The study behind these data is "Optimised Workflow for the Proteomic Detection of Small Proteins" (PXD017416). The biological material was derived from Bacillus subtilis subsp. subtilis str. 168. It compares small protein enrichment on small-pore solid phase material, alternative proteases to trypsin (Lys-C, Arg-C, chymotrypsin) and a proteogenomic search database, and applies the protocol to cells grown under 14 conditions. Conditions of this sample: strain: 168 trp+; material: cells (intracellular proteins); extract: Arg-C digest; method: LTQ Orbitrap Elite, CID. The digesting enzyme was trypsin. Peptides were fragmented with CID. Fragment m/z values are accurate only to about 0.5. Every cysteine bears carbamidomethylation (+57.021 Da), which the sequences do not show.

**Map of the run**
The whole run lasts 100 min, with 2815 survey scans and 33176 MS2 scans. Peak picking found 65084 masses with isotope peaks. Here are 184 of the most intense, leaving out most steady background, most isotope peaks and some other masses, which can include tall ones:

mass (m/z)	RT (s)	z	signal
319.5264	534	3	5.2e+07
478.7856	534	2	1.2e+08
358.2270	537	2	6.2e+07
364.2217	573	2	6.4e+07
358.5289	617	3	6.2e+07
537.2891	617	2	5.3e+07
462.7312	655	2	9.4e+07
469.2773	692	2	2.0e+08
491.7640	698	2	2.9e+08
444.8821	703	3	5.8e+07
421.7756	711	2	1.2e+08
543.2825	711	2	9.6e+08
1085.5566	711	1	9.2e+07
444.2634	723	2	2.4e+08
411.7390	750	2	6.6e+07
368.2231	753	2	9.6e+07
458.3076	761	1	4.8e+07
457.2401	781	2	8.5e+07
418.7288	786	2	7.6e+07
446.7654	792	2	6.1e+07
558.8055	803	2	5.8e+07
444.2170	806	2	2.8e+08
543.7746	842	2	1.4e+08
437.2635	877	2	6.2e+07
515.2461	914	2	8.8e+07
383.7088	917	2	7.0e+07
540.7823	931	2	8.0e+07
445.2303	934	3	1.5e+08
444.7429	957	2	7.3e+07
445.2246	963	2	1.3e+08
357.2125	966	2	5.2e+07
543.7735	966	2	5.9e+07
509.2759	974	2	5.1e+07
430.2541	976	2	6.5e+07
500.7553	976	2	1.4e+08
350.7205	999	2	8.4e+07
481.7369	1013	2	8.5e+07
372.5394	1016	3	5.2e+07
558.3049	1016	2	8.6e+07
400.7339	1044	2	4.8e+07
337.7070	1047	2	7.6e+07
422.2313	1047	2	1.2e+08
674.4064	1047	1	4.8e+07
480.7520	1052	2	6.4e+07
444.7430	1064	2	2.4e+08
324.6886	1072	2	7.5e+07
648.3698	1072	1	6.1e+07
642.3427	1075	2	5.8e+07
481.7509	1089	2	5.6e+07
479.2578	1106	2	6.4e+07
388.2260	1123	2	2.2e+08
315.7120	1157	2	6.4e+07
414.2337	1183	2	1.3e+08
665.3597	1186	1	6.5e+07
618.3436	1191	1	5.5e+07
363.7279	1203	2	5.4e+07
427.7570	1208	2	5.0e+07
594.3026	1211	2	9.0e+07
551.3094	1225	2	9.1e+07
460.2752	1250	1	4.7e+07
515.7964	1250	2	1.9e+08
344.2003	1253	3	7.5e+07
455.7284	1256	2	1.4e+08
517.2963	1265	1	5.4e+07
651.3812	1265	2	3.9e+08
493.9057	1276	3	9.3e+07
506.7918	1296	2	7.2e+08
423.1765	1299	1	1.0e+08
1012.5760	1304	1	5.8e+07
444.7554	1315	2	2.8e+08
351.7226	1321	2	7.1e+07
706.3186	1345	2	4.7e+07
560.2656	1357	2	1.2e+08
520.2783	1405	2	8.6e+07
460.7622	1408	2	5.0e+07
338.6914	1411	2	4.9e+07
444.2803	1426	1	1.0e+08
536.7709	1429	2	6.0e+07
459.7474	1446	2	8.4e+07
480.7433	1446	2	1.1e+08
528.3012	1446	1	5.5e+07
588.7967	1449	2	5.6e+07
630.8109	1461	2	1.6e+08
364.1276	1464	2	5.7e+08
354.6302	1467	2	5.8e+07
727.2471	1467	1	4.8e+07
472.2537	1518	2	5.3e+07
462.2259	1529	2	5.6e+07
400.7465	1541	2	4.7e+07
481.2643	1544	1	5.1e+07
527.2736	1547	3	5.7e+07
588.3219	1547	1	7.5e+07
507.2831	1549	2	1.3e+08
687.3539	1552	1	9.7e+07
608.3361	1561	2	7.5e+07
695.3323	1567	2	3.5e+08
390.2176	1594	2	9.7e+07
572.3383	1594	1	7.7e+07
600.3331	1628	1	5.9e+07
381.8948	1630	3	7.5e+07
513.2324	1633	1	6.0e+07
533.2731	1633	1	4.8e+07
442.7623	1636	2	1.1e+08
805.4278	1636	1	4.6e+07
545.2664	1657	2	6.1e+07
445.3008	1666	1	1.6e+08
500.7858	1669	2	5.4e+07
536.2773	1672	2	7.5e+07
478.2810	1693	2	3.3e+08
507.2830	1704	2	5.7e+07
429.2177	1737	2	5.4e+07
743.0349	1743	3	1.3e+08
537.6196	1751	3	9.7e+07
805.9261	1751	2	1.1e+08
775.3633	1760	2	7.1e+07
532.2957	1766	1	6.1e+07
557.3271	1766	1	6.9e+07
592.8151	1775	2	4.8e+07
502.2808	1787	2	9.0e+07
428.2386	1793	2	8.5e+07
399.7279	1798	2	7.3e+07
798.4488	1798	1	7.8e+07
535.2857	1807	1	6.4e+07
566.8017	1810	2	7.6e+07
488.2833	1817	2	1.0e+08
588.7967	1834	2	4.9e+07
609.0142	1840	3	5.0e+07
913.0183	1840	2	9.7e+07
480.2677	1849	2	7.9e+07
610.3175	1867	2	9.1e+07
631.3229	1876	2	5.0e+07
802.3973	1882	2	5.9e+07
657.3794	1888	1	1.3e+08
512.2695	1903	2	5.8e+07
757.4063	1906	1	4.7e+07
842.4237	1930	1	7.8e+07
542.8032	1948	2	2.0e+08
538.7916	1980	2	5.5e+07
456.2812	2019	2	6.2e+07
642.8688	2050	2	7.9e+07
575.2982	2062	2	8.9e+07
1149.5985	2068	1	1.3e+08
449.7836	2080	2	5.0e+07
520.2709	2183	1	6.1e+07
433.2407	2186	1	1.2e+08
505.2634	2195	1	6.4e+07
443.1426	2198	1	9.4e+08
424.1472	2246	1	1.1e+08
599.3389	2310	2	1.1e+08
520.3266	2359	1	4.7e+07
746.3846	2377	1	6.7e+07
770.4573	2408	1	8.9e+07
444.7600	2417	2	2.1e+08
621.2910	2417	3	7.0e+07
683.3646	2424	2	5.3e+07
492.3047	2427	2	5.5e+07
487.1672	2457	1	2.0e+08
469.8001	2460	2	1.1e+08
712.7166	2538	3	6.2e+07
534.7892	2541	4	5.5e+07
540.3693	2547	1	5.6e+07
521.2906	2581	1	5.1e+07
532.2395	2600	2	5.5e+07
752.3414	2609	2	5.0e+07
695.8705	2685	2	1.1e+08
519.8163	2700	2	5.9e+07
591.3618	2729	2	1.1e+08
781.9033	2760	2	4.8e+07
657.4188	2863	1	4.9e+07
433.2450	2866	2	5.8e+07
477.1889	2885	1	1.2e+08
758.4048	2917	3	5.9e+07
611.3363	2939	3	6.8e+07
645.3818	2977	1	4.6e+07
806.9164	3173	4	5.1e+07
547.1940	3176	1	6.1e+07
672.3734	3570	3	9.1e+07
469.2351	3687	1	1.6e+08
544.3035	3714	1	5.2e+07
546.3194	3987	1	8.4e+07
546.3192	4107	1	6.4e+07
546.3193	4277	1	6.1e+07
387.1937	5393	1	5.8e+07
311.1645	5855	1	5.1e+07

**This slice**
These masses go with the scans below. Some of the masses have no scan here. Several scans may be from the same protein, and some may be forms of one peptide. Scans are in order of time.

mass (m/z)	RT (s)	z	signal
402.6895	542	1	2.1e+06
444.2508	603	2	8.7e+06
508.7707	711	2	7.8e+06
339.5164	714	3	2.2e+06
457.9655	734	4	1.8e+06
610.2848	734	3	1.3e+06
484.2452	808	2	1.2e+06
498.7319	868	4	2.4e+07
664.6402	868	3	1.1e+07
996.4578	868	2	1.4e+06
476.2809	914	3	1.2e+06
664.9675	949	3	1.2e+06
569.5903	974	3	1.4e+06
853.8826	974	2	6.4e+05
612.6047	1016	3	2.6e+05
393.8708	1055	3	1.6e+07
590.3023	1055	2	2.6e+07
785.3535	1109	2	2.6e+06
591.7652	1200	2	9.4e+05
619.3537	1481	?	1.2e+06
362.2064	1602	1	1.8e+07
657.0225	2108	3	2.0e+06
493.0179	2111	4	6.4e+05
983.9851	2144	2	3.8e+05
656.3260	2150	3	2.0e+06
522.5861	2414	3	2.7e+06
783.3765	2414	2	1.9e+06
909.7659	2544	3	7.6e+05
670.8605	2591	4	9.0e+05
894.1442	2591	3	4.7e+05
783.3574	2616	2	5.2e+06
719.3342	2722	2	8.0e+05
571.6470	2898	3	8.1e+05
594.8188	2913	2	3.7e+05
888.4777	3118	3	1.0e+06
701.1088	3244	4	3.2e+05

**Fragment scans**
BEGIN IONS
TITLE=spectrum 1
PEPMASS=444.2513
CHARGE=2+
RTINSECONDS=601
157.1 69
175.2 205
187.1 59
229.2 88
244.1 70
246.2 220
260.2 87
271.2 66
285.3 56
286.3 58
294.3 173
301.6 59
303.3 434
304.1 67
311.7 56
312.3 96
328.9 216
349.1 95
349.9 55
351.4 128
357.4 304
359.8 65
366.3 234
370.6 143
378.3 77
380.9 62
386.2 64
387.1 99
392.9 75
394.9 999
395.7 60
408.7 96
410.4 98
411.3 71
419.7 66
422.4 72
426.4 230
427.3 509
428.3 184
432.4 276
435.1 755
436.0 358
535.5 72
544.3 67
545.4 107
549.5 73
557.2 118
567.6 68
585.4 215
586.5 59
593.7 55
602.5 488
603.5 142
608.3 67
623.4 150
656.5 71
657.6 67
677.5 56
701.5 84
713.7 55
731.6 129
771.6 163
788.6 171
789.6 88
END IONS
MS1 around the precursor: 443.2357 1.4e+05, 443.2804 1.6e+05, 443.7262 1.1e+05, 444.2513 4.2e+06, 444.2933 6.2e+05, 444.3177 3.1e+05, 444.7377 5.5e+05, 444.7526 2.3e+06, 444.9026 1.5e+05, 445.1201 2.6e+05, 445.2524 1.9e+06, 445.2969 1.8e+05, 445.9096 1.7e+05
Marked peaks:
- y(7)^2, 394.9
- p-H2O^2, 435.1
- y(5), 602.5
- y(2), 303.3
- b(7)^2 or y(6)-H2O^2, 357.4
- y(3), 432.4
- y(6)^2, 366.3
- b(6), 585.4
- y(1), 175.2
- y(7), 788.6
- y(5) M+1, 603.5
- y(6), 731.6
- y(4), 545.4
- y(7) M+1, 789.6
- b(6) M+1, 586.5
- y(2)-H2O, 285.3
Leading candidate: VGEGIEKR 99%

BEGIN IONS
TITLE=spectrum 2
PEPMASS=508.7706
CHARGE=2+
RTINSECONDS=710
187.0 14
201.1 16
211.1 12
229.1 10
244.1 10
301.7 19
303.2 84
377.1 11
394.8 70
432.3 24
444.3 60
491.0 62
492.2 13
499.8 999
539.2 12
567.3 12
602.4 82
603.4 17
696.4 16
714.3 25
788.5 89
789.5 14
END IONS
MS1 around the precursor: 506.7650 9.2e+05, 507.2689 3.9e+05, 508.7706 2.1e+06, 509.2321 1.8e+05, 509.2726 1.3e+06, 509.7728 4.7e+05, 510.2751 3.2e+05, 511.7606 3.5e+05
Against scan 1, this peptide measures about 129.04 Da heavier. Shared peaks include scan 1's y(2), y(3), y(5), y(7) and y(7)^2. Moved by the same mass: scan 1's b(6) to 714.3 (b(7) here).
Marked peaks:
- p-H2O^2, 499.8
- y(7), 788.5
- y(2), 303.2
- y(5), 602.4
- y(7)^2, 394.8
- b(7), 714.3
- y(3), 432.3
- y(5) M+1, 603.4
- b(7)-H2O, 696.4
- y(7) M+1, 789.5
- b(6)-H2O, 567.3
- b(2), 229.1
Leading candidate: EVGEGIEKR 99%

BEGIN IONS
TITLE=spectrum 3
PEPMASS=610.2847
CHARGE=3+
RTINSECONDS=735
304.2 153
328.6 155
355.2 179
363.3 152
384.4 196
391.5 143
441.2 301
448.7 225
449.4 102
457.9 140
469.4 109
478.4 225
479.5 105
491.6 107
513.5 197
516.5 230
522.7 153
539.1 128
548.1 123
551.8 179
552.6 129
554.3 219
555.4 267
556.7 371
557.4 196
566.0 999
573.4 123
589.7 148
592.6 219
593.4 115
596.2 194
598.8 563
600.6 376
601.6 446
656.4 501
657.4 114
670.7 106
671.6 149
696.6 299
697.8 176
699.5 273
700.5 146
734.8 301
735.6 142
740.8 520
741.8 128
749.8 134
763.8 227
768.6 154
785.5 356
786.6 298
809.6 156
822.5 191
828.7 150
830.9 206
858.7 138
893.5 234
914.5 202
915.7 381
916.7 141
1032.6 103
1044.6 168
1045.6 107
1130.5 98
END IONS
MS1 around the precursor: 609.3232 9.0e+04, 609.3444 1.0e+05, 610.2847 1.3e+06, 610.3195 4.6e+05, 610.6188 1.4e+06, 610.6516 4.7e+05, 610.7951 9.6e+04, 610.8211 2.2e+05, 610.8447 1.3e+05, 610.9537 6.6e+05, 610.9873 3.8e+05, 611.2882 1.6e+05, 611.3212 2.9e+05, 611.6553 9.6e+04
Marked peaks:
- y(9)^2, 566.0
- y(5), 656.4
- b(8), 915.7
- b(5), 600.6
- y(6), 785.5
- y(3), 441.2
- b(6), 699.5
- y(4), 555.4
- b(13)^2, 763.8
- y(7), 914.5
- b(9), 1044.6
- y(2), 304.2
- y(8)^2 or b(9)^2, 522.7
- b(6) M+1, 700.5
- b(8) M+1, 916.7
- y(7)^2, 457.9
- y(14)^2, 858.7
- y(5) M+1, 657.4
- b(9) M+1, 1045.6
- y(9), 1130.5
Leading candidate: ISRDQVSEEETNHER 99%

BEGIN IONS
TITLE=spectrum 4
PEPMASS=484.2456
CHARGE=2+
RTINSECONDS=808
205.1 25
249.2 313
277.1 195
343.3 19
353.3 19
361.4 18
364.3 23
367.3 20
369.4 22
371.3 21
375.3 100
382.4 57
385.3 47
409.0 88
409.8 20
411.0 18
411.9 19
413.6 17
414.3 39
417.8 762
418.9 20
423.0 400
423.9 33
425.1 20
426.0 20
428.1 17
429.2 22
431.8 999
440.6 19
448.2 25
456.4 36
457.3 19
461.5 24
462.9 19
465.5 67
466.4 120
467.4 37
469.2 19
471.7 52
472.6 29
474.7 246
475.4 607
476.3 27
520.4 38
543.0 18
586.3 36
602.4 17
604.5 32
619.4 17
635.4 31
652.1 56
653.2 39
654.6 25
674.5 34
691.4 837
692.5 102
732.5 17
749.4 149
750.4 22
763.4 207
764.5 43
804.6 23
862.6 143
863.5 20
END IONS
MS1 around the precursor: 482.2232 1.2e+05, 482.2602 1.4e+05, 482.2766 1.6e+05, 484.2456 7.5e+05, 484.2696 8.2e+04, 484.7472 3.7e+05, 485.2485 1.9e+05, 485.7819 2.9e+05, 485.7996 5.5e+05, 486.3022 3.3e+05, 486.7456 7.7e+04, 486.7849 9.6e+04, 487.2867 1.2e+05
Marked peaks:
- b(7)^2, 431.8
- y(6), 691.4
- p-H2O^2, 475.4
- a(2), 249.2
- b(6), 763.4
- b(2), 277.1
- b(7), 862.6
- y(6) M+1, 692.5
- b(6) M+1, 764.5
- b(4), 520.4
- y(6)-NH3, 674.5
- y(5), 604.5
- b(5), 635.4
- y(2), 205.1
- y(4), 448.2
- y(7), 804.6
- b(3), 364.3
- b(7) M+1, 863.5
Leading candidate: YISRDQVS 99%

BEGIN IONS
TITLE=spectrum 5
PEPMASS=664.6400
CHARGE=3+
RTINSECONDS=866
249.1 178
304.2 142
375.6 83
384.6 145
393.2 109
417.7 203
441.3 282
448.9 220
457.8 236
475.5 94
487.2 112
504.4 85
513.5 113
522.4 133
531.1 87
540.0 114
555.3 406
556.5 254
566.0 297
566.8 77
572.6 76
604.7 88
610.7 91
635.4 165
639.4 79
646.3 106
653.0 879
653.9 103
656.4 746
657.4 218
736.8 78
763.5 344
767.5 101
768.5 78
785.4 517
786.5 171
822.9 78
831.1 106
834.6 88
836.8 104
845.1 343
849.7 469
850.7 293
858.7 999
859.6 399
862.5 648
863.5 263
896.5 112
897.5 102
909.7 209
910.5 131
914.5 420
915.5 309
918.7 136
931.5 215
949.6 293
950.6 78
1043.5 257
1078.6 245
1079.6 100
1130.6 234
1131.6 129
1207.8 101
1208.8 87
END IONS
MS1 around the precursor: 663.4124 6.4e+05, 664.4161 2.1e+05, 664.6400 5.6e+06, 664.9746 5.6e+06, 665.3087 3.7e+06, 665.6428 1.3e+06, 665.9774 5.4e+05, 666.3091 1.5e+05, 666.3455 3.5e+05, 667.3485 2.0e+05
Compared with scan 3, the neutral mass is about 163.07 Da heavier. Shared peaks include that scan's y(4), y(5), y(6), y(7), y(7)^2, y(9), y(9)^2 and y(14)^2. Moved by the same mass, divided by the ion's charge: that scan's b(5) to 763.5 (b(6) here), b(6) to 862.5 (b(7) here), b(8) to 1078.6 (b(9) here), b(13)^2 to 845.1 (b(14)^2 here).
Marked peaks:
- y(14)^2, 858.7
- y(5), 656.4
- b(7), 862.5
- y(6), 785.4
- y(14)-H2O^2, 849.7
- y(7), 914.5
- y(4), 555.3
- b(6), 763.5
- b(14)^2, 845.1
- y(7) M+1, 915.5
- y(9)^2, 566.0
- b(8), 949.6
- y(3), 441.3
- b(7) M+1, 863.5
- y(8), 1043.5
- b(9), 1078.6
- y(7)^2, 457.8
- y(9), 1130.6
- y(5) M+1, 657.4
- b(8)-H2O, 931.5
- b(15)^2, 909.7
- y(6) M+1, 786.5
- b(5), 635.4
- y(2), 304.2
- y(8)^2, 522.4
- y(9) M+1, 1131.6
- b(9)^2, 540.0
- y(8)-H2O^2, 513.5
- y(6)-H2O or b(13)-H2O^2, 767.5
- b(9) M+1, 1079.6
- b(8)^2, 475.5
- y(5)-NH3, 639.4
- b(8) M+1, 950.6
- y(12)^2, 736.8
Leading candidate: YISRDQVSEEETNHER 99%

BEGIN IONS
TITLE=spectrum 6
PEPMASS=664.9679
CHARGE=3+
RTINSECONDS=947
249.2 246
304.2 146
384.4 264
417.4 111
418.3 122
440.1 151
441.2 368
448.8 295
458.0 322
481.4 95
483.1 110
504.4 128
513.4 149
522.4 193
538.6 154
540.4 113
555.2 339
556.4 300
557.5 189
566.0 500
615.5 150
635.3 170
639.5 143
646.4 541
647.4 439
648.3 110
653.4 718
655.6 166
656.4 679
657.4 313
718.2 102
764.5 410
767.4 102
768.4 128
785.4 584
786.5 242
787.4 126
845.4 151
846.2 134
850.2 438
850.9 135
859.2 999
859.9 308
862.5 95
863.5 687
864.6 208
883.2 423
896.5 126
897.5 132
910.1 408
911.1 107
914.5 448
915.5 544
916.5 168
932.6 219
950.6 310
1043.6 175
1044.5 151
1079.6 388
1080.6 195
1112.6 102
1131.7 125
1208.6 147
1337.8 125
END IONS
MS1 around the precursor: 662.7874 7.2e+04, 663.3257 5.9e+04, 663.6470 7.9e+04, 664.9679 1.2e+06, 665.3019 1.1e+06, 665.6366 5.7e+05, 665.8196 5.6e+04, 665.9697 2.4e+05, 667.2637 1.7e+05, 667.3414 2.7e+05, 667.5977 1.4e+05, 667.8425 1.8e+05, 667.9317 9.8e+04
Compared with scan 5, the neutral mass is about 0.98 Da heavier. The peaks in common include that scan's y(4), y(5), y(6), y(7), y(7)^2, y(8), y(8)^2 and y(9)^2.
Marked peaks:
- y(14)^2, 859.2
- b(7), 863.5
- y(5), 656.4
- y(6), 785.4
- y(15)^2, 915.5
- y(9)^2, 566.0
- y(7), 914.5
- b(6), 764.5
- b(15)^2, 910.1
- b(9), 1079.6
- y(3), 441.2
- y(4), 555.2
- y(7)^2, 458.0
- y(5) M+1, 657.4
- b(8), 950.6
- a(2), 249.2
- y(6) M+1, 786.5
- b(7) M+1, 864.6
- b(9) M+1, 1080.6
- y(8)^2, 522.4
- y(8), 1043.6
- b(5), 635.3
- b(14)^2 or b(7)-H2O, 845.4
- y(10)^2, 615.5
- y(8)-H2O^2, 513.4
- b(10), 1208.6
- y(2), 304.2
- y(7)-NH3, 897.5
- y(7)-H2O, 896.5
- b(11), 1337.8
- b(9)^2, 540.4
- y(6)-H2O, 767.4
Leading candidate: YISRDQ[+0.9840]VSEEETNHER 98%

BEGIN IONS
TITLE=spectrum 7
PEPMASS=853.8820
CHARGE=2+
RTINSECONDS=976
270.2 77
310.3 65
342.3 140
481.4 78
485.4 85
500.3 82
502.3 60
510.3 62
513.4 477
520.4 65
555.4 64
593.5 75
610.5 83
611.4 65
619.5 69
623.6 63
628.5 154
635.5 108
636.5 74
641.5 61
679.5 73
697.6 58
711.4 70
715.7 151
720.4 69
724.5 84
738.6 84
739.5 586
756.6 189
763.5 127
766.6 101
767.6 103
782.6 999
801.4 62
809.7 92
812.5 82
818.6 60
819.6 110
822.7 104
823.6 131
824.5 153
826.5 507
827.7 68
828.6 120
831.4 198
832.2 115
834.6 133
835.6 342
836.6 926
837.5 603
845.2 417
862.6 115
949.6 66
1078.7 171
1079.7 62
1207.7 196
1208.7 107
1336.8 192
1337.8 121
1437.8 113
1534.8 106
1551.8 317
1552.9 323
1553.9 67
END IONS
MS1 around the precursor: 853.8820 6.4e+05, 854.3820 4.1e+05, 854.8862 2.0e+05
Relative to scan 5, the neutral mass is about 285.15 Da lighter. The peaks in common include scan 5's b(5), b(6), b(7), b(8) and b(9). Moved by the same mass: that scan's y(4) to 270.2 (y(2) here), y(6) to 500.3 (y(4) here).
Marked peaks:
- p-H2O^2, 845.2
- b(13) M+1, 1552.9
- b(13), 1551.8
- b(10), 1207.7
- b(11), 1336.8
- b(9), 1078.7
- a(7), 834.6
- b(6), 763.5
- b(11) M+1, 1337.8
- b(7), 862.6
- b(12), 1437.8
- b(5), 635.5
- b(10) M+1, 1208.7
- b(13)-NH3, 1534.8
- y(4), 500.3
- y(2), 270.2
- b(8), 949.6
- b(4), 520.4
- b(9) M+1, 1079.7
- b(4)-H2O, 502.3
Leading candidate: YISRDQVSEEETNH 99%

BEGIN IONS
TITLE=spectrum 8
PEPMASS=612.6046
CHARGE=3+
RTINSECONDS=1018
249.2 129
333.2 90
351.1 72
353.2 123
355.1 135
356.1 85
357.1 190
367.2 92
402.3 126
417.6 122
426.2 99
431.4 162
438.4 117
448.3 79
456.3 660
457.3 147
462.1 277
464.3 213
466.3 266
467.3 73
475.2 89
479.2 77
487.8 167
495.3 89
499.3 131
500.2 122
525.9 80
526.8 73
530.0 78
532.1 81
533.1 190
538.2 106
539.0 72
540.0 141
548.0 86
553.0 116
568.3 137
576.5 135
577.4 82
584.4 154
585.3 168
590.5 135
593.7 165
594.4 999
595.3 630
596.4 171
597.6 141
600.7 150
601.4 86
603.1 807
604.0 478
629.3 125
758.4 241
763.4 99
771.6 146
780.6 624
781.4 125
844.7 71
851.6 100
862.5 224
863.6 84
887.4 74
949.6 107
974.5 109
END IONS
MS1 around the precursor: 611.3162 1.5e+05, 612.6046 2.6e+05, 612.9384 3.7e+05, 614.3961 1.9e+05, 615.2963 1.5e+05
Against scan 7, this peptide measures about 129.04 Da heavier. Recurring here: scan 7's b(6), b(7) and b(8). Shifted by that mass: scan 7's y(4) to 629.3 (y(5) here).
Marked peaks:
- y(13)^2, 780.6
- y(6), 758.4
- b(7), 862.5
- y(8)^2, 487.8
- b(9)^2, 540.0
- a(2), 249.2
- y(5), 629.3
- y(8), 974.5
- b(8), 949.6
- b(6), 763.4
- b(8)^2, 475.2
- y(10)^2, 601.4
- b(7) M+1, 863.6
- y(7), 887.4
Leading candidate: YISRDQVSEEETNHE 99%

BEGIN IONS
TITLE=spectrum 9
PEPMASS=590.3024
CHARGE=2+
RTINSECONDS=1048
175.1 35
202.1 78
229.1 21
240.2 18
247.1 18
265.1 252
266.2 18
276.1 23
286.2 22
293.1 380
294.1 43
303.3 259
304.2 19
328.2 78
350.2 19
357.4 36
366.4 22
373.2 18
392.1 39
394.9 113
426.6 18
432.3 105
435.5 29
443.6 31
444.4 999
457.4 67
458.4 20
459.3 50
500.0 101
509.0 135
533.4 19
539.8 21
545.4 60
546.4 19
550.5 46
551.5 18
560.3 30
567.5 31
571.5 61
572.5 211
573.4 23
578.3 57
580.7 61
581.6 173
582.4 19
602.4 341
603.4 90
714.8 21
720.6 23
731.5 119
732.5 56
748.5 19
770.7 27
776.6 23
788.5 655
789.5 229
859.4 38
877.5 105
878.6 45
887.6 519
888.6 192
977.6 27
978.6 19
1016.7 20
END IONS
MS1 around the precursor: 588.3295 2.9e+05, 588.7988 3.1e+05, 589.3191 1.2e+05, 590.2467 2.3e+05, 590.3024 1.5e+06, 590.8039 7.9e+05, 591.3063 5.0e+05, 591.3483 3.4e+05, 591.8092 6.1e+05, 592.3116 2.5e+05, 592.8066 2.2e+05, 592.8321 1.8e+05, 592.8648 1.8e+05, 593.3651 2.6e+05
Relative to scan 2, the neutral mass is about 163.06 Da heavier. The peaks in common include scan 2's y(2), y(3), y(5), y(7) and y(7)^2. Moved by the same mass: scan 2's b(2) to 392.1 (b(3) here), b(7) to 877.5 (b(8) here).
Marked peaks:
- y(8)^2, 444.4
- y(7), 788.5
- y(8), 887.6
- b(2), 293.1
- y(5), 602.4
- y(2), 303.3
- a(2), 265.1
- y(7) M+1, 789.5
- y(8) M+1, 888.6
- p-H2O^2, 581.6
- y(9)^2, 509.0
- y(6), 731.5
- y(7)^2, 394.9
- b(8), 877.5
- y(3), 432.3
- y(9)-H2O^2, 500.0
- y(5) M+1, 603.4
- y(4), 545.4
- b(5), 578.3
- y(6) M+1, 732.5
- b(8) M+1, 878.6
- b(3), 392.1
- b(8)-H2O, 859.4
- y(1), 175.1
- b(5)-H2O, 560.3
- a(9), 977.6
- y(2)-NH3, 286.2
- y(6)^2, 366.4
- y(9), 1016.7
- y(4) M+1, 546.4
Leading candidate: YEVGEGIEKR 99%

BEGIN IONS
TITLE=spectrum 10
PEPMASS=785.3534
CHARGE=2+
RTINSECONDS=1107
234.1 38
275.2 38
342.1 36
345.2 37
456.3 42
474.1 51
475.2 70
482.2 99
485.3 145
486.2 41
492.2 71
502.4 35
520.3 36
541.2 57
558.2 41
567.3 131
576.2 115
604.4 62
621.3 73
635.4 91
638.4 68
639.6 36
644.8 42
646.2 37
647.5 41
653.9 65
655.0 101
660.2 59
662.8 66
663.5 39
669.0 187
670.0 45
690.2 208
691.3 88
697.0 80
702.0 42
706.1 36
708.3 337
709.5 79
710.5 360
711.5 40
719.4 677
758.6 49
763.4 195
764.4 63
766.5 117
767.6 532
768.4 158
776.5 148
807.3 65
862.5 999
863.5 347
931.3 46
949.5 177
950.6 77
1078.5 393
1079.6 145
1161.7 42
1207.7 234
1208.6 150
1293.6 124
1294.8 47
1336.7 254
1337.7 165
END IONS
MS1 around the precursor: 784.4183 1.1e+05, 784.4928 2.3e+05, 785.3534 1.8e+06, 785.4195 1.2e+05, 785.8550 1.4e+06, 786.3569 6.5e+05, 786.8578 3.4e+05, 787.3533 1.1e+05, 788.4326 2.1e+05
Compared with scan 7, this peptide measures about 137.06 Da lighter. The peaks in common include scan 7's b(4), b(5), b(6), b(7), b(8), b(9), b(10) and b(11).
Marked peaks:
- b(7), 862.5
- b(12)^2, 719.4
- b(9), 1078.5
- b(12)-H2O^2, 710.5
- b(7) M+1, 863.5
- y(6), 708.3
- b(11), 1336.7
- b(10), 1207.7
- y(6)-H2O, 690.2
- b(6), 763.4
- b(11)^2, 669.0
- b(8), 949.5
- b(11) M+1, 1337.7
- b(10) M+1, 1208.6
- p-H2O^2, 776.5
- b(9) M+1, 1079.6
- y(11), 1293.6
- b(5), 635.4
- b(8) M+1, 950.6
- y(5), 621.3
- y(4), 492.2
- y(4)-NH3, 475.2
- y(7), 807.3
- b(6) M+1, 764.4
- y(11) M+1, 1294.8
- y(11)^2, 647.5
- y(2), 234.1
- y(3)-H2O, 345.2
- b(4), 520.3
- b(4)-H2O, 502.4
Leading candidate: YISRDQVSEEETN 99%

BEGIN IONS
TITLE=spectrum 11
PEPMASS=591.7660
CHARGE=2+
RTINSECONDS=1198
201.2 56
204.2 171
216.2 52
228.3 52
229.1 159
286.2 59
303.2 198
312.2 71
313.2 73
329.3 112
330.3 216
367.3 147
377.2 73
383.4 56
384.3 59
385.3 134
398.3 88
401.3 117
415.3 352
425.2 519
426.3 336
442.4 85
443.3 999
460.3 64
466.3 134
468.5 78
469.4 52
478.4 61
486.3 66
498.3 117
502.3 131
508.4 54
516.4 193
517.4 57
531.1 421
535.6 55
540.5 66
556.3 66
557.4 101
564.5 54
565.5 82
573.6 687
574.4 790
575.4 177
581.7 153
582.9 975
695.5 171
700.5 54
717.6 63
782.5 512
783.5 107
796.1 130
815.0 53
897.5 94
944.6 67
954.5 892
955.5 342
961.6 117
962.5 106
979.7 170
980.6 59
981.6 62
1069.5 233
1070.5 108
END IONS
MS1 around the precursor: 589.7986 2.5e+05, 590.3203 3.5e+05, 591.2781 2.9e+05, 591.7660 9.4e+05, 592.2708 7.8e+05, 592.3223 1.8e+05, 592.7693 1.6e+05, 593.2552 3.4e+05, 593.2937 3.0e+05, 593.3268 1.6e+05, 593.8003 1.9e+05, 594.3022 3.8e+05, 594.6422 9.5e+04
Marked peaks:
- p-H2O^2, 582.9
- y(9), 954.5
- y(7), 782.5
- y(9) M+1, 955.5
- y(10), 1069.5
- y(3), 303.2
- y(6), 695.5
- y(2), 204.2
- b(9), 979.7
- b(2), 229.1
- y(4), 466.3
- b(4), 401.3
- y(10) M+1, 1070.5
- y(7) M+1, 783.5
- y(8), 897.5
- a(5), 460.3
- b(9) M+1, 980.6
- a(2), 201.2
- y(10)^2, 535.6
- b(7)-NH3, 700.5
Leading candidate: LDGDSNDYVGK 99%

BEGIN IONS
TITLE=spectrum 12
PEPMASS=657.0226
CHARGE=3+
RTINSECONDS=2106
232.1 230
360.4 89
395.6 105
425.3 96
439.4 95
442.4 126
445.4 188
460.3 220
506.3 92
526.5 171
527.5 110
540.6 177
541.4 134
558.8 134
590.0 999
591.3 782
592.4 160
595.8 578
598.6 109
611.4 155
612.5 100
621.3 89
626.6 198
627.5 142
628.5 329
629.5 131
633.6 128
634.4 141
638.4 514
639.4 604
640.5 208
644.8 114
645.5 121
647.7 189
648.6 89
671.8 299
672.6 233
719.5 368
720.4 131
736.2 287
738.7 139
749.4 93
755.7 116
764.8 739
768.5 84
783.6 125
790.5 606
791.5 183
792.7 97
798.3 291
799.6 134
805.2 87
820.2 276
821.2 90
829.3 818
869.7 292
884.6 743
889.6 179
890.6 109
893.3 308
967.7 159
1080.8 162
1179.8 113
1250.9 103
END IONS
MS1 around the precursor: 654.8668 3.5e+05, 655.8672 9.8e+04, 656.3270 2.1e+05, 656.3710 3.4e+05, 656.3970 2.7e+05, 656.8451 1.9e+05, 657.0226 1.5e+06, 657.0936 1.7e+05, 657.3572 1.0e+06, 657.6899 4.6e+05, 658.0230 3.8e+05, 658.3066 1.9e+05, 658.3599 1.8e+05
Marked peaks:
- y(15)^2, 829.3
- y(5), 591.3
- y(14)^2, 764.8
- y(7), 790.5
- y(16)^3, 595.8
- y(6), 719.5
- y(16)^2, 893.3
- y(12)^2, 671.8
- b(16)^2, 869.7
- y(13)^2, 736.2
- y(15)-H2O^2, 820.2
- y(2), 232.1
- y(4), 460.3
- y(8)^2, 445.4
- y(7) M+1, 791.5
- y(8), 889.6
- y(5) M+1, 592.4
- y(10)^2, 558.8
- y(6) M+1, 720.4
- b(14)^2 or y(14)-H2O^2, 755.7
- b(11), 1179.8
- y(8) M+1, 890.6
- b(12), 1250.9
- b(4)-NH3, 425.3
- y(6)^2, 360.4
- b(15)^2, 805.2
Leading candidate: ALQEGKPENIVAKMVEGR 99%

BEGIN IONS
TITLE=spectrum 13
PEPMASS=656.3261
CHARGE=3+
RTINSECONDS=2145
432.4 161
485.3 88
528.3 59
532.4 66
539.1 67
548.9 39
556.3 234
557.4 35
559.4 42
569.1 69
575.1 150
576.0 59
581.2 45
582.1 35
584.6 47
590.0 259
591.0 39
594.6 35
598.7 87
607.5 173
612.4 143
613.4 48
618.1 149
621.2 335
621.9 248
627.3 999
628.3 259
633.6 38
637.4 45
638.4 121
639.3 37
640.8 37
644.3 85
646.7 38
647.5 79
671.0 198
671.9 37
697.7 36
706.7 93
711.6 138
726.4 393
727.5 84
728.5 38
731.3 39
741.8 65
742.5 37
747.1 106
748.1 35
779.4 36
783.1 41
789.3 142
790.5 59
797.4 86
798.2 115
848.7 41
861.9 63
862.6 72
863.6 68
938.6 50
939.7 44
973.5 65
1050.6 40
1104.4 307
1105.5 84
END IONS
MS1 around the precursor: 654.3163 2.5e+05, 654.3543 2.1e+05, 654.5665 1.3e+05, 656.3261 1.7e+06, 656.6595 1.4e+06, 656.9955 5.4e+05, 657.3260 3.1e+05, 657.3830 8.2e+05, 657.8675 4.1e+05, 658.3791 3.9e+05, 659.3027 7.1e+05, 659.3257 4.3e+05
Marked peaks:
- y(6), 627.3
- y(7), 726.4
- b(11)^2, 621.2
- b(10), 1104.4
- y(6) M+1, 628.3
- y(11)^2, 590.0
- y(5), 556.3
- b(12)^2, 671.0
- y(8)^2, 432.4
- y(16)^3, 575.1
- y(17)^3, 618.1
- b(7), 789.3
- y(13)^2, 711.6
- y(12)-H2O^2, 638.4
- y(14)^2, 747.1
- b(13)^2, 706.7
- y(4), 485.3
- y(15)^2, 797.4
- b(10) M+1, 1105.5
- y(7) M+1, 727.5
- y(12)^2, 647.5
- b(14)^2, 741.8
- b(9), 973.5
- y(5) M+1, 557.4
Leading candidate: DEETAKDIAMHVAAVNPR 99%

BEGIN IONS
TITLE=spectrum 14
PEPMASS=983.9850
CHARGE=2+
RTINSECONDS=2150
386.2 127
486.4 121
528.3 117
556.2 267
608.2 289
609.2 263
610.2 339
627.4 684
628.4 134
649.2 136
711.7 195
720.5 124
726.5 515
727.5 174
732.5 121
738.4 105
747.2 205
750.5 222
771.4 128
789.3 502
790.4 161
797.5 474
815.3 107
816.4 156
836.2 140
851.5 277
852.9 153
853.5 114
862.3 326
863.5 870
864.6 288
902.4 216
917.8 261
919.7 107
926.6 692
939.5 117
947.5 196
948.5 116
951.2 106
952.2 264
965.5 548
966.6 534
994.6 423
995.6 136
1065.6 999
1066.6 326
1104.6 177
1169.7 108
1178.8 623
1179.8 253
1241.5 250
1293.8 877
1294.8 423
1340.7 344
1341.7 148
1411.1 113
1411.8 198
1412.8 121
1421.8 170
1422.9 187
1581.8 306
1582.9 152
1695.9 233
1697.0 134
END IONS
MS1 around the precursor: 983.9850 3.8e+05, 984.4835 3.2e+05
The same neutral mass as scan 13, in a different charge state and at about the same time. Recurring here: scan 13's b(7), b(10), y(5), y(6), y(7), y(13)^2, y(14)^2 and y(15)^2.
Marked peaks:
- y(10), 1065.6
- y(12), 1293.8
- y(8), 863.5
- y(17)^2, 926.6
- y(6), 627.4
- y(11), 1178.8
- y(7), 726.5
- b(7), 789.3
- y(15)^2, 797.5
- y(9), 994.6
- y(12) M+1, 1294.8
- b(12), 1340.7
- y(16)^2, 862.3
- y(10) M+1, 1066.6
- b(15), 1581.8
- y(8) M+1, 864.6
- y(5), 556.2
- y(11) M+1, 1179.8
- b(11), 1241.5
- b(16), 1695.9
- b(8), 902.4
- y(14)^2, 747.2
- b(13), 1411.8
- y(13)^2, 711.7
- y(13) M+1, 1422.9
- b(10), 1104.6
- y(7) M+1, 727.5
- y(13), 1421.8
- b(7) M+1, 790.4
- b(15) M+1, 1582.9
- b(12) M+1, 1341.7
- y(9) M+1, 995.6
- y(6) M+1, 628.4
- b(16) M+1, 1697.0
- b(7)-H2O, 771.4
- y(3), 386.2
- b(13) M+1, 1412.8
- b(5)-H2O, 528.3
Leading candidate: DEETAKDIAMHVAAVNPR 99%

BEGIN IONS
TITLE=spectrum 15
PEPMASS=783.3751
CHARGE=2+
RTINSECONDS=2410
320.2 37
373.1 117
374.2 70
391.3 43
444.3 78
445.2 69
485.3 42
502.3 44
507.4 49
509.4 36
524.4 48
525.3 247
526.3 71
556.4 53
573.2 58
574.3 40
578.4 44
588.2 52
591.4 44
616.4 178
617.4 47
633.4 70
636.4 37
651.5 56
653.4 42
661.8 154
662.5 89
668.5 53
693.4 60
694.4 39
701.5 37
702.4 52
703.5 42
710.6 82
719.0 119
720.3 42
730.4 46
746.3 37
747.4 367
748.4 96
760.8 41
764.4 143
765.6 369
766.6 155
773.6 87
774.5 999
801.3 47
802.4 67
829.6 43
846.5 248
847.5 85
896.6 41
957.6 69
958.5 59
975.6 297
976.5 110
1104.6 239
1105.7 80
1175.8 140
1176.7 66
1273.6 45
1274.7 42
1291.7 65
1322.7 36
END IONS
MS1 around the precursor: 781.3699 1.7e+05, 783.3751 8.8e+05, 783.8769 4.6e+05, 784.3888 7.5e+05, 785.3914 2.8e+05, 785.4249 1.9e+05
Marked peaks:
- p-H2O^2, 774.5
- y(6), 747.4
- y(8), 975.6
- y(7), 846.5
- y(9), 1104.6
- y(5), 616.4
- y(11)^2, 661.8
- y(10), 1175.8
- y(12)^2, 719.0
- b(3)-H2O, 373.1
- y(8) M+1, 976.5
- y(6) M+1, 748.4
- y(7) M+1, 847.5
- y(9) M+1, 1105.7
- b(4)-H2O, 444.3
- y(8)-H2O, 957.6
- b(7)-NH3, 802.4
- y(10) M+1, 1176.7
- b(11), 1291.7
- b(5)-H2O, 573.2
- y(5) M+1, 617.4
- y(6)-NH3, 730.4
- b(11)-H2O, 1273.6
- b(5), 591.4
- y(4), 502.3
- b(3), 391.3
- b(6), 720.3
- y(4)-NH3, 485.3
- y(11), 1322.7
Leading candidate: ENFAEEVMNQVKK 90%

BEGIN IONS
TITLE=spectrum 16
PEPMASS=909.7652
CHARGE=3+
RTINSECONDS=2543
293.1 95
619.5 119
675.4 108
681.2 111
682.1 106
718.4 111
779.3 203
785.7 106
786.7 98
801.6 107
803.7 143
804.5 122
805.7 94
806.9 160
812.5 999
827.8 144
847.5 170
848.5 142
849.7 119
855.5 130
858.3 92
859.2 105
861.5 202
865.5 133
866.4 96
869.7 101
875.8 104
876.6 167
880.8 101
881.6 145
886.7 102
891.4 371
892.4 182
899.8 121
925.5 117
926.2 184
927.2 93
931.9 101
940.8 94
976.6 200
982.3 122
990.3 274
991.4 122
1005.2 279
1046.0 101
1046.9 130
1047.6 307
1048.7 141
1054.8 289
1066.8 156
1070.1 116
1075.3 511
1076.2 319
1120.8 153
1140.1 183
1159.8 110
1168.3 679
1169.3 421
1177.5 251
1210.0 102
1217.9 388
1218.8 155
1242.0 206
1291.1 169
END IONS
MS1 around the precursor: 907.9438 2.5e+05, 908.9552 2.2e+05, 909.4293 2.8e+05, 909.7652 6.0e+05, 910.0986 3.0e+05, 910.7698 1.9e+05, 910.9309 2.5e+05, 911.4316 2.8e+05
Compared with scan 9, this peptide measures about 1547.68 Da heavier. Shared peaks include scan 9's b(2). Shifted by that mass, divided by the ion's charge: that scan's y(6)^2 to 1140.1 (y(19)^2 here), y(7)^2 to 1168.3 (y(20)^2 here), y(8)^2 to 1217.9 (y(21)^2 here).
Marked peaks:
- y(21)^3, 812.5
- y(20)^2, 1168.3
- y(18)^2, 1075.3
- y(21)^2, 1217.9
- y(9), 1047.6
- b(20)^2 or y(10)-NH3, 1177.5
- b(21)^2, 1242.0
- y(8), 976.6
- y(15)^2, 926.2
- y(19)^2, 1140.1
- y(7), 847.5
- b(22)^2, 1291.1
- b(15)^2, 876.6
- b(19)^2, 1120.8
- y(9) M+1, 1048.7
- y(5), 619.5
- y(6), 718.4
- b(2), 293.1
Leading candidate: YEVGEGIEKRQEN[+0.9840]FAEEVMNQVK 80%; YEVGEGIEKRQ[+0.9840]ENFAEEVMNQVK 10%
Positional isomers that this scan does not fully resolve.

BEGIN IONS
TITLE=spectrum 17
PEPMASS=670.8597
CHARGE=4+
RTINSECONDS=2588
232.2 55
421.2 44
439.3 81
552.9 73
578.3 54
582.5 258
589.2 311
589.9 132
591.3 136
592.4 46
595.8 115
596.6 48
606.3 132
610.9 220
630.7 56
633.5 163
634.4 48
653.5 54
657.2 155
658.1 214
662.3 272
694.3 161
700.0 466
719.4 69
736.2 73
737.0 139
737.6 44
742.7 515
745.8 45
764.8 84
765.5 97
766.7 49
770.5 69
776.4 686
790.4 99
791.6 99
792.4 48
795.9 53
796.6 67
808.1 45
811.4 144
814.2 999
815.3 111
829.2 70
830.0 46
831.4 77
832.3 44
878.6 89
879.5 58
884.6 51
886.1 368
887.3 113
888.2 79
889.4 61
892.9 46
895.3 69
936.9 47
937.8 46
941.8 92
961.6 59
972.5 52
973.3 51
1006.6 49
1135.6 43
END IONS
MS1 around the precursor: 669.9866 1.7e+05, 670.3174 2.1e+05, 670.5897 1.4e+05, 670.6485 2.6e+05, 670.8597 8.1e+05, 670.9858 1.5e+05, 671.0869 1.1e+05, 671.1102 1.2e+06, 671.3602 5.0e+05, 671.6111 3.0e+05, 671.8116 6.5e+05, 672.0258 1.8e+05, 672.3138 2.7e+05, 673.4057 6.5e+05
Against scan 12, the neutral mass is about 711.36 Da heavier. Recurring here: scan 12's y(2), y(5), y(6), y(7), y(14)^2, y(15)^2, y(16)^2 and y(16)^3.
Marked peaks:
- y(22)^3, 814.2
- y(21)^3, 776.4
- y(20)^3, 742.7
- y(19)^3, 700.0
- y(17)^3, 633.5
- y(18)^3, 657.2
- y(5), 591.3
- y(16)^3, 595.8
- y(7), 790.4
- b(7)-H2O, 765.5
- b(8)-H2O, 878.6
- y(14)^2, 764.8
- b(4)-NH3, 439.3
- y(15)^2, 829.2
- y(6), 719.4
- y(2), 232.2
- b(9)-H2O, 1006.6
- b(7)-H2O M+1, 766.7
- y(5) M+1, 592.4
- y(16)^2, 892.9
- b(10)-H2O, 1135.6
Leading candidate: QILTQQALQEGKPENIVAKMVEGR 99%

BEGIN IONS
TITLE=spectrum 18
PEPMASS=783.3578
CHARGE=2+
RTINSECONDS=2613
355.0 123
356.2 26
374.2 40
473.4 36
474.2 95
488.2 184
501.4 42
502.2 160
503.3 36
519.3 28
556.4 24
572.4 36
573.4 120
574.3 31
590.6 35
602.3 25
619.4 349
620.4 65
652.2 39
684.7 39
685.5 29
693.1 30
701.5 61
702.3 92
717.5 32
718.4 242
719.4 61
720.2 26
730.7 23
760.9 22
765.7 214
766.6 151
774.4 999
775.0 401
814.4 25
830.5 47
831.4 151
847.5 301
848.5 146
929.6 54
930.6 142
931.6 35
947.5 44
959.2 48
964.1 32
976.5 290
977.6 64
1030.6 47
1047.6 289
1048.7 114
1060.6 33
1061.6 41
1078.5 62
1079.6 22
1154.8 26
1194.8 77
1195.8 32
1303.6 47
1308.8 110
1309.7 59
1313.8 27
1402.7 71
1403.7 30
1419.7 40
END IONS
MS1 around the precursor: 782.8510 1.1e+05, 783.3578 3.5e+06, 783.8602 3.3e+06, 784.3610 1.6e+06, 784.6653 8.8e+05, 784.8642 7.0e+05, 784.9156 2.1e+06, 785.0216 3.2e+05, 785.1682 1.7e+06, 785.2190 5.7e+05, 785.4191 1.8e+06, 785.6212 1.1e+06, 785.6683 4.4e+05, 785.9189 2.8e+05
Marked peaks:
- p-H2O^2, 774.4
- y(5), 619.4
- y(7), 847.5
- y(8), 976.5
- y(9), 1047.6
- y(6), 718.4
- y(4), 488.2
- b(4)-NH3, 502.2
- b(7)-NH3, 831.4
- y(7) M+1, 848.5
- b(5)-NH3, 573.4
- y(9) M+1, 1048.7
- y(11), 1308.8
- b(6)-NH3, 702.3
- b(12)-NH3, 1402.7
- y(5) M+1, 620.4
- y(8) M+1, 977.6
- b(9), 1078.5
- y(11) M+1, 1309.7
- b(11)-NH3, 1303.6
- y(9)-NH3, 1030.6
- b(8), 947.5
- b(4)-H2O, 501.4
- b(9)-NH3, 1061.6
- y(3), 374.2
- b(12), 1419.7
- b(5)-H2O, 572.4
- b(4)-NH3 M+1, 503.3
- b(9)-H2O, 1060.6
- b(5)-NH3 M+1, 574.3
- b(12)-NH3 M+1, 1403.7
- b(4), 519.3
- y(5)-NH3, 602.3
- b(9) M+1, 1079.6
Leading candidate: QENFAEEVMNQVK 90%

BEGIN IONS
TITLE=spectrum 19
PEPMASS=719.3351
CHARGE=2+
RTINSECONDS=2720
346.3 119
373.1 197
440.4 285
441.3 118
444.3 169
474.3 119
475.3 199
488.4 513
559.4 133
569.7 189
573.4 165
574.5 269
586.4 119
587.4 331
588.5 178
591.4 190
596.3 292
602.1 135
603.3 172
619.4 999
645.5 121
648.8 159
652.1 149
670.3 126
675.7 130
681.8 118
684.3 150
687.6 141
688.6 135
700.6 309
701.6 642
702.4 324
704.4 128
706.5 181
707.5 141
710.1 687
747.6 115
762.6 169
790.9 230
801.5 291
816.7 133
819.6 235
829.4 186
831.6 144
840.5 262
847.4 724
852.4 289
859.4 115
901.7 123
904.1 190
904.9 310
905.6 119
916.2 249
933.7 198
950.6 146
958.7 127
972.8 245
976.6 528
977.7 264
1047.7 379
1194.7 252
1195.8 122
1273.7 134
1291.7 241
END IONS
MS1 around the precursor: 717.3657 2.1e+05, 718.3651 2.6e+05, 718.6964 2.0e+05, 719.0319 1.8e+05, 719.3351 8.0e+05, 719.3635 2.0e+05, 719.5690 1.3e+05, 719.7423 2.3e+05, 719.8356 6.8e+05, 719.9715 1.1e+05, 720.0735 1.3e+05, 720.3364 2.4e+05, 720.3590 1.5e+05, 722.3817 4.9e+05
Relative to scan 18, this peptide measures about 128.05 Da lighter. The peaks in common include that scan's y(4), y(5), y(7), y(8) and y(9). Moved by the same mass: scan 18's b(8) to 819.6 (b(7) here), b(9) to 950.6 (b(8) here), b(12) to 1291.7 (b(11) here).
Marked peaks:
- y(5), 619.4
- y(7), 847.4
- p-H2O^2, 710.1
- y(8), 976.6
- y(4), 488.4
- y(9), 1047.7
- b(7)-H2O, 801.5
- y(8) M+1, 977.7
- y(10), 1194.7
- b(11), 1291.7
- b(7), 819.6
- b(5), 591.4
- b(4)-H2O, 444.3
- b(5)-H2O, 573.4
- b(8), 950.6
- b(11)-H2O, 1273.7
- y(10) M+1, 1195.8
Leading candidate: ENFAEEVMNQVK 99%

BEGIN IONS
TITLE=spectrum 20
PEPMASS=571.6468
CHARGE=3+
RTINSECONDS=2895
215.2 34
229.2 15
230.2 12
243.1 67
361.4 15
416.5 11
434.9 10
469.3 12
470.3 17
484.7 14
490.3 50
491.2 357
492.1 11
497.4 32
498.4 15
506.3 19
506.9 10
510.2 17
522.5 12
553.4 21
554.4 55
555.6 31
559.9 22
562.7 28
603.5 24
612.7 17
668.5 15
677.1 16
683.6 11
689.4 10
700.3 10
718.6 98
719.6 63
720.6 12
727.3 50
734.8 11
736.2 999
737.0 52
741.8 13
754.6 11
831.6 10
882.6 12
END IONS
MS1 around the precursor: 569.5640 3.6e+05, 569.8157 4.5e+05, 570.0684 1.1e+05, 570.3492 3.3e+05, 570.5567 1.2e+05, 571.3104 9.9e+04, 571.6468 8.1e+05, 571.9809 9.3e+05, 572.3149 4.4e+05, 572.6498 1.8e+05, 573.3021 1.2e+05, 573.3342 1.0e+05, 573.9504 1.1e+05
Marked peaks:
- y(13)^2, 736.2
- y(13)^3, 491.2
- y(6), 718.6
- b(2), 243.1
- y(4), 490.3
- a(5), 497.4
- y(5), 603.5
Leading candidate: LEPGKMLLIDLEEGR 99%

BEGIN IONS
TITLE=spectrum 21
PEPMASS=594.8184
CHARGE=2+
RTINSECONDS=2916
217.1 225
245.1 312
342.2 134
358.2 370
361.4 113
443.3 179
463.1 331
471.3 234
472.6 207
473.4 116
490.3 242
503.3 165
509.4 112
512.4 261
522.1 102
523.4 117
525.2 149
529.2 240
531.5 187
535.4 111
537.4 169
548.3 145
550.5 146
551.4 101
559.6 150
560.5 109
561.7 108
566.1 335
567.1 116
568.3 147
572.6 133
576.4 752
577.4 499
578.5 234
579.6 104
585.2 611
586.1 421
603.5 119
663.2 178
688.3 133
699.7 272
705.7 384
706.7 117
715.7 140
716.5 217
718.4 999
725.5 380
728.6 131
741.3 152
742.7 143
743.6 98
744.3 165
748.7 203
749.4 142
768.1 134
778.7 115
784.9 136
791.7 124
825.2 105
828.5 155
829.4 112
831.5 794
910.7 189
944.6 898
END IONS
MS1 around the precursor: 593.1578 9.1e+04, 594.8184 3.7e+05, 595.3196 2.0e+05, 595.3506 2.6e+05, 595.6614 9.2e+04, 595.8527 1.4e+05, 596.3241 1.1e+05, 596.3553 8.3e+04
Marked peaks:
- y(6), 718.4
- y(8), 944.6
- y(7), 831.5
- b(3), 358.2
- b(2), 245.1
- y(4), 490.3
- b(4), 471.3
- a(2), 217.1
- a(4), 443.3
- b(7), 828.5
- b(5)-H2O, 568.3
- y(3), 361.4
Leading candidate: MLLIDLEEGR 99%

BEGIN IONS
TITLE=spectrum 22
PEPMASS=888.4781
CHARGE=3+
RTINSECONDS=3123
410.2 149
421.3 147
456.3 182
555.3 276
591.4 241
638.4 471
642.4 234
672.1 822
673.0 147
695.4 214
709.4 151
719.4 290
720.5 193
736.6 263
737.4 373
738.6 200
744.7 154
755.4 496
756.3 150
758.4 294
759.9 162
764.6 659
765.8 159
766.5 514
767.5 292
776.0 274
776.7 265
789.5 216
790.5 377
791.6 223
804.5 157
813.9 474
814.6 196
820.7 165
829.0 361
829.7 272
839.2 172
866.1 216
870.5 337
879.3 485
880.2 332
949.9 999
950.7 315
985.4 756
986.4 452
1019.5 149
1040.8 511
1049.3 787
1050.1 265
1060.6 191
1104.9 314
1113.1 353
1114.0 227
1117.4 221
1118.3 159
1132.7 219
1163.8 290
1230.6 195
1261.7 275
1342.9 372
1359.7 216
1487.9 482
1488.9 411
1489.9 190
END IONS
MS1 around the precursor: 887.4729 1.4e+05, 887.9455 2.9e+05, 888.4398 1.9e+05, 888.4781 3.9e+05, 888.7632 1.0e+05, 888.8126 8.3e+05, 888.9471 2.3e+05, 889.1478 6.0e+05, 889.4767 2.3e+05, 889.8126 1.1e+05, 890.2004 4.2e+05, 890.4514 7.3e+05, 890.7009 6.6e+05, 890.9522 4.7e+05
Compared with scan 17, the neutral mass is about 17.00 Da lighter. Shared peaks include that scan's y(5), y(6), y(7), y(14)^2, y(15)^2 and y(22)^3.
Marked peaks:
- y(17)^2, 949.9
- y(12)^2, 672.1
- y(19)^2, 1049.3
- y(18)^2, 985.4
- y(14)^2, 764.6
- b(7), 766.5
- b(8) or b(16)-H2O^2, 879.3
- y(22)^3, 813.9
- y(7), 790.5
- y(12), 1342.9
- y(15)^2, 829.0
- y(20)^2, 1113.1
- b(7) M+1, 767.5
- y(6), 719.4
- y(21)^2, 1163.8
- y(5), 591.4
- y(7) M+1, 791.6
- b(6), 695.4
- b(4)-H2O, 421.3
Leading candidate: [-17.0265]-QILTQQALQEGKPENIVAKMVEGR 99%

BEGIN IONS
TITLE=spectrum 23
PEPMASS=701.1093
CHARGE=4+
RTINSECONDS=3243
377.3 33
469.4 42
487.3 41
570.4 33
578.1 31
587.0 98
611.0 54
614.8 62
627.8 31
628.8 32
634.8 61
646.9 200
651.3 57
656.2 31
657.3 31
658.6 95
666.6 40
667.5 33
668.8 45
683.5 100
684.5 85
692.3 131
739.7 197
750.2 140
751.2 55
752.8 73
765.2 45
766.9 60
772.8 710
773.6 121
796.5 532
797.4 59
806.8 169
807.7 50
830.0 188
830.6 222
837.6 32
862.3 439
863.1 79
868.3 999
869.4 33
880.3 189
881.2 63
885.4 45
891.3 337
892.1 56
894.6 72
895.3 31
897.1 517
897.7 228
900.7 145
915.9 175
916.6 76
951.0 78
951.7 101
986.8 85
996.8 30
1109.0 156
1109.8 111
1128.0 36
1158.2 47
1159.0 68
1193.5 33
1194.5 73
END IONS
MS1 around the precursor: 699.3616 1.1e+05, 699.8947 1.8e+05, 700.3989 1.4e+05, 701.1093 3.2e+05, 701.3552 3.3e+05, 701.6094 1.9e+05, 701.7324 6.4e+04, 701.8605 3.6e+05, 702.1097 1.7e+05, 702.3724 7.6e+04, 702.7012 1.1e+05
Marked peaks:
- y(21)^3, 772.8
- y(22)^3, 796.5
- y(25)^3 or b(17)-H2O^2, 897.1
- b(8), 830.6
- y(20)^3, 739.7
- y(15)^2, 880.3
- y(23)^3, 830.0
- y(16)^2, 915.9
- y(7) or y(14)^2, 806.8
- y(20)^2, 1109.0
- y(13)^2, 750.2
- b(7)-H2O, 683.5
- y(18)^2, 986.8
- y(21)^2, 1158.2
- b(5)-H2O, 469.4
- b(22)^2, 1193.5
Leading candidate: ISNTAVDEAAAFIDQTYGKEFLGGKR 99%

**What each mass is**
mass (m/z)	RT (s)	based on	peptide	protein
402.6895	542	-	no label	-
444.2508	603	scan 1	VGEGIEKR	tsf
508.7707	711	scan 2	EVGEGIEKR	tsf
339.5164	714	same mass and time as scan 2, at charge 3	EVGEGIEKR	tsf
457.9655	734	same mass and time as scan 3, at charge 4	ISRDQVSEEETNHER	tsf
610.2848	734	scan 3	ISRDQVSEEETNHER	tsf
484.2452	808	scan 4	YISRDQVS	tsf
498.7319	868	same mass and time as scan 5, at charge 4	YISRDQVSEEETNHER	tsf
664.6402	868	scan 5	YISRDQVSEEETNHER	tsf
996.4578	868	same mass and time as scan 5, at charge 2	YISRDQVSEEETNHER	tsf
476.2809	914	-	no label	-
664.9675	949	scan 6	YISRDQ[+0.9840]VSEEETNHER	tsf
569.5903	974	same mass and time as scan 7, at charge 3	YISRDQVSEEETNH	tsf
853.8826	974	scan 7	YISRDQVSEEETNH	tsf
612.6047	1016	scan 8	YISRDQVSEEETNHE	tsf
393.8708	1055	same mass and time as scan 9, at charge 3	YEVGEGIEKR	tsf
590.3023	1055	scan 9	YEVGEGIEKR	tsf
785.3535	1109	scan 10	YISRDQVSEEETN	tsf
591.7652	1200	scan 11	LDGDSNDYVGK	gltA
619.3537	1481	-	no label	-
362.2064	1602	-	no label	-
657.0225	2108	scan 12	ALQEGKPENIVAKMVEGR	tsf
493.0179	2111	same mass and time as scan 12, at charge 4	ALQEGKPENIVAKMVEGR	tsf
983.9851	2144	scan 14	DEETAKDIAMHVAAVNPR	tsf
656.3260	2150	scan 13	DEETAKDIAMHVAAVNPR	tsf
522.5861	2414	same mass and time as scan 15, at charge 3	ENFAEEVMNQVKK	tsf
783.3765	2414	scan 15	ENFAEEVMNQVKK	tsf
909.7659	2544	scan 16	YEVGEGIEKRQEN[+0.9840]FAEEVMNQVK (site uncertain)	tsf
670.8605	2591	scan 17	QILTQQALQEGKPENIVAKMVEGR	tsf
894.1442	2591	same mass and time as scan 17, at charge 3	QILTQQALQEGKPENIVAKMVEGR	tsf
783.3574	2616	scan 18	QENFAEEVMNQVK	tsf
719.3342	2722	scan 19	ENFAEEVMNQVK	tsf
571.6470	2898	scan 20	LEPGKMLLIDLEEGR	gltA
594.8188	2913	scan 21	MLLIDLEEGR	gltA
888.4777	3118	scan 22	[-17.0265]-QILTQQALQEGKPENIVAKMVEGR	tsf
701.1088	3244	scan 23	ISNTAVDEAAAFIDQTYGKEFLGGKR	topA

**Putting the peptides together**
- Scans 1, 2, 3, 4, 5, 6, 7, 8, 9, 10, 12, 13, 14, 15, 16, 17, 18, 19 and 22: 16 peptides of Elongation factor Ts (tsf, P80700). These scans cover residues 173-230 and 270-293 of its 293 residues.
- Scans 11, 20 and 21: 3 peptides of Glutamate synthase [NADPH] large chain (gltA, P39812). These scans cover residues 404-418 and 1299-1309 of its 1520 residues.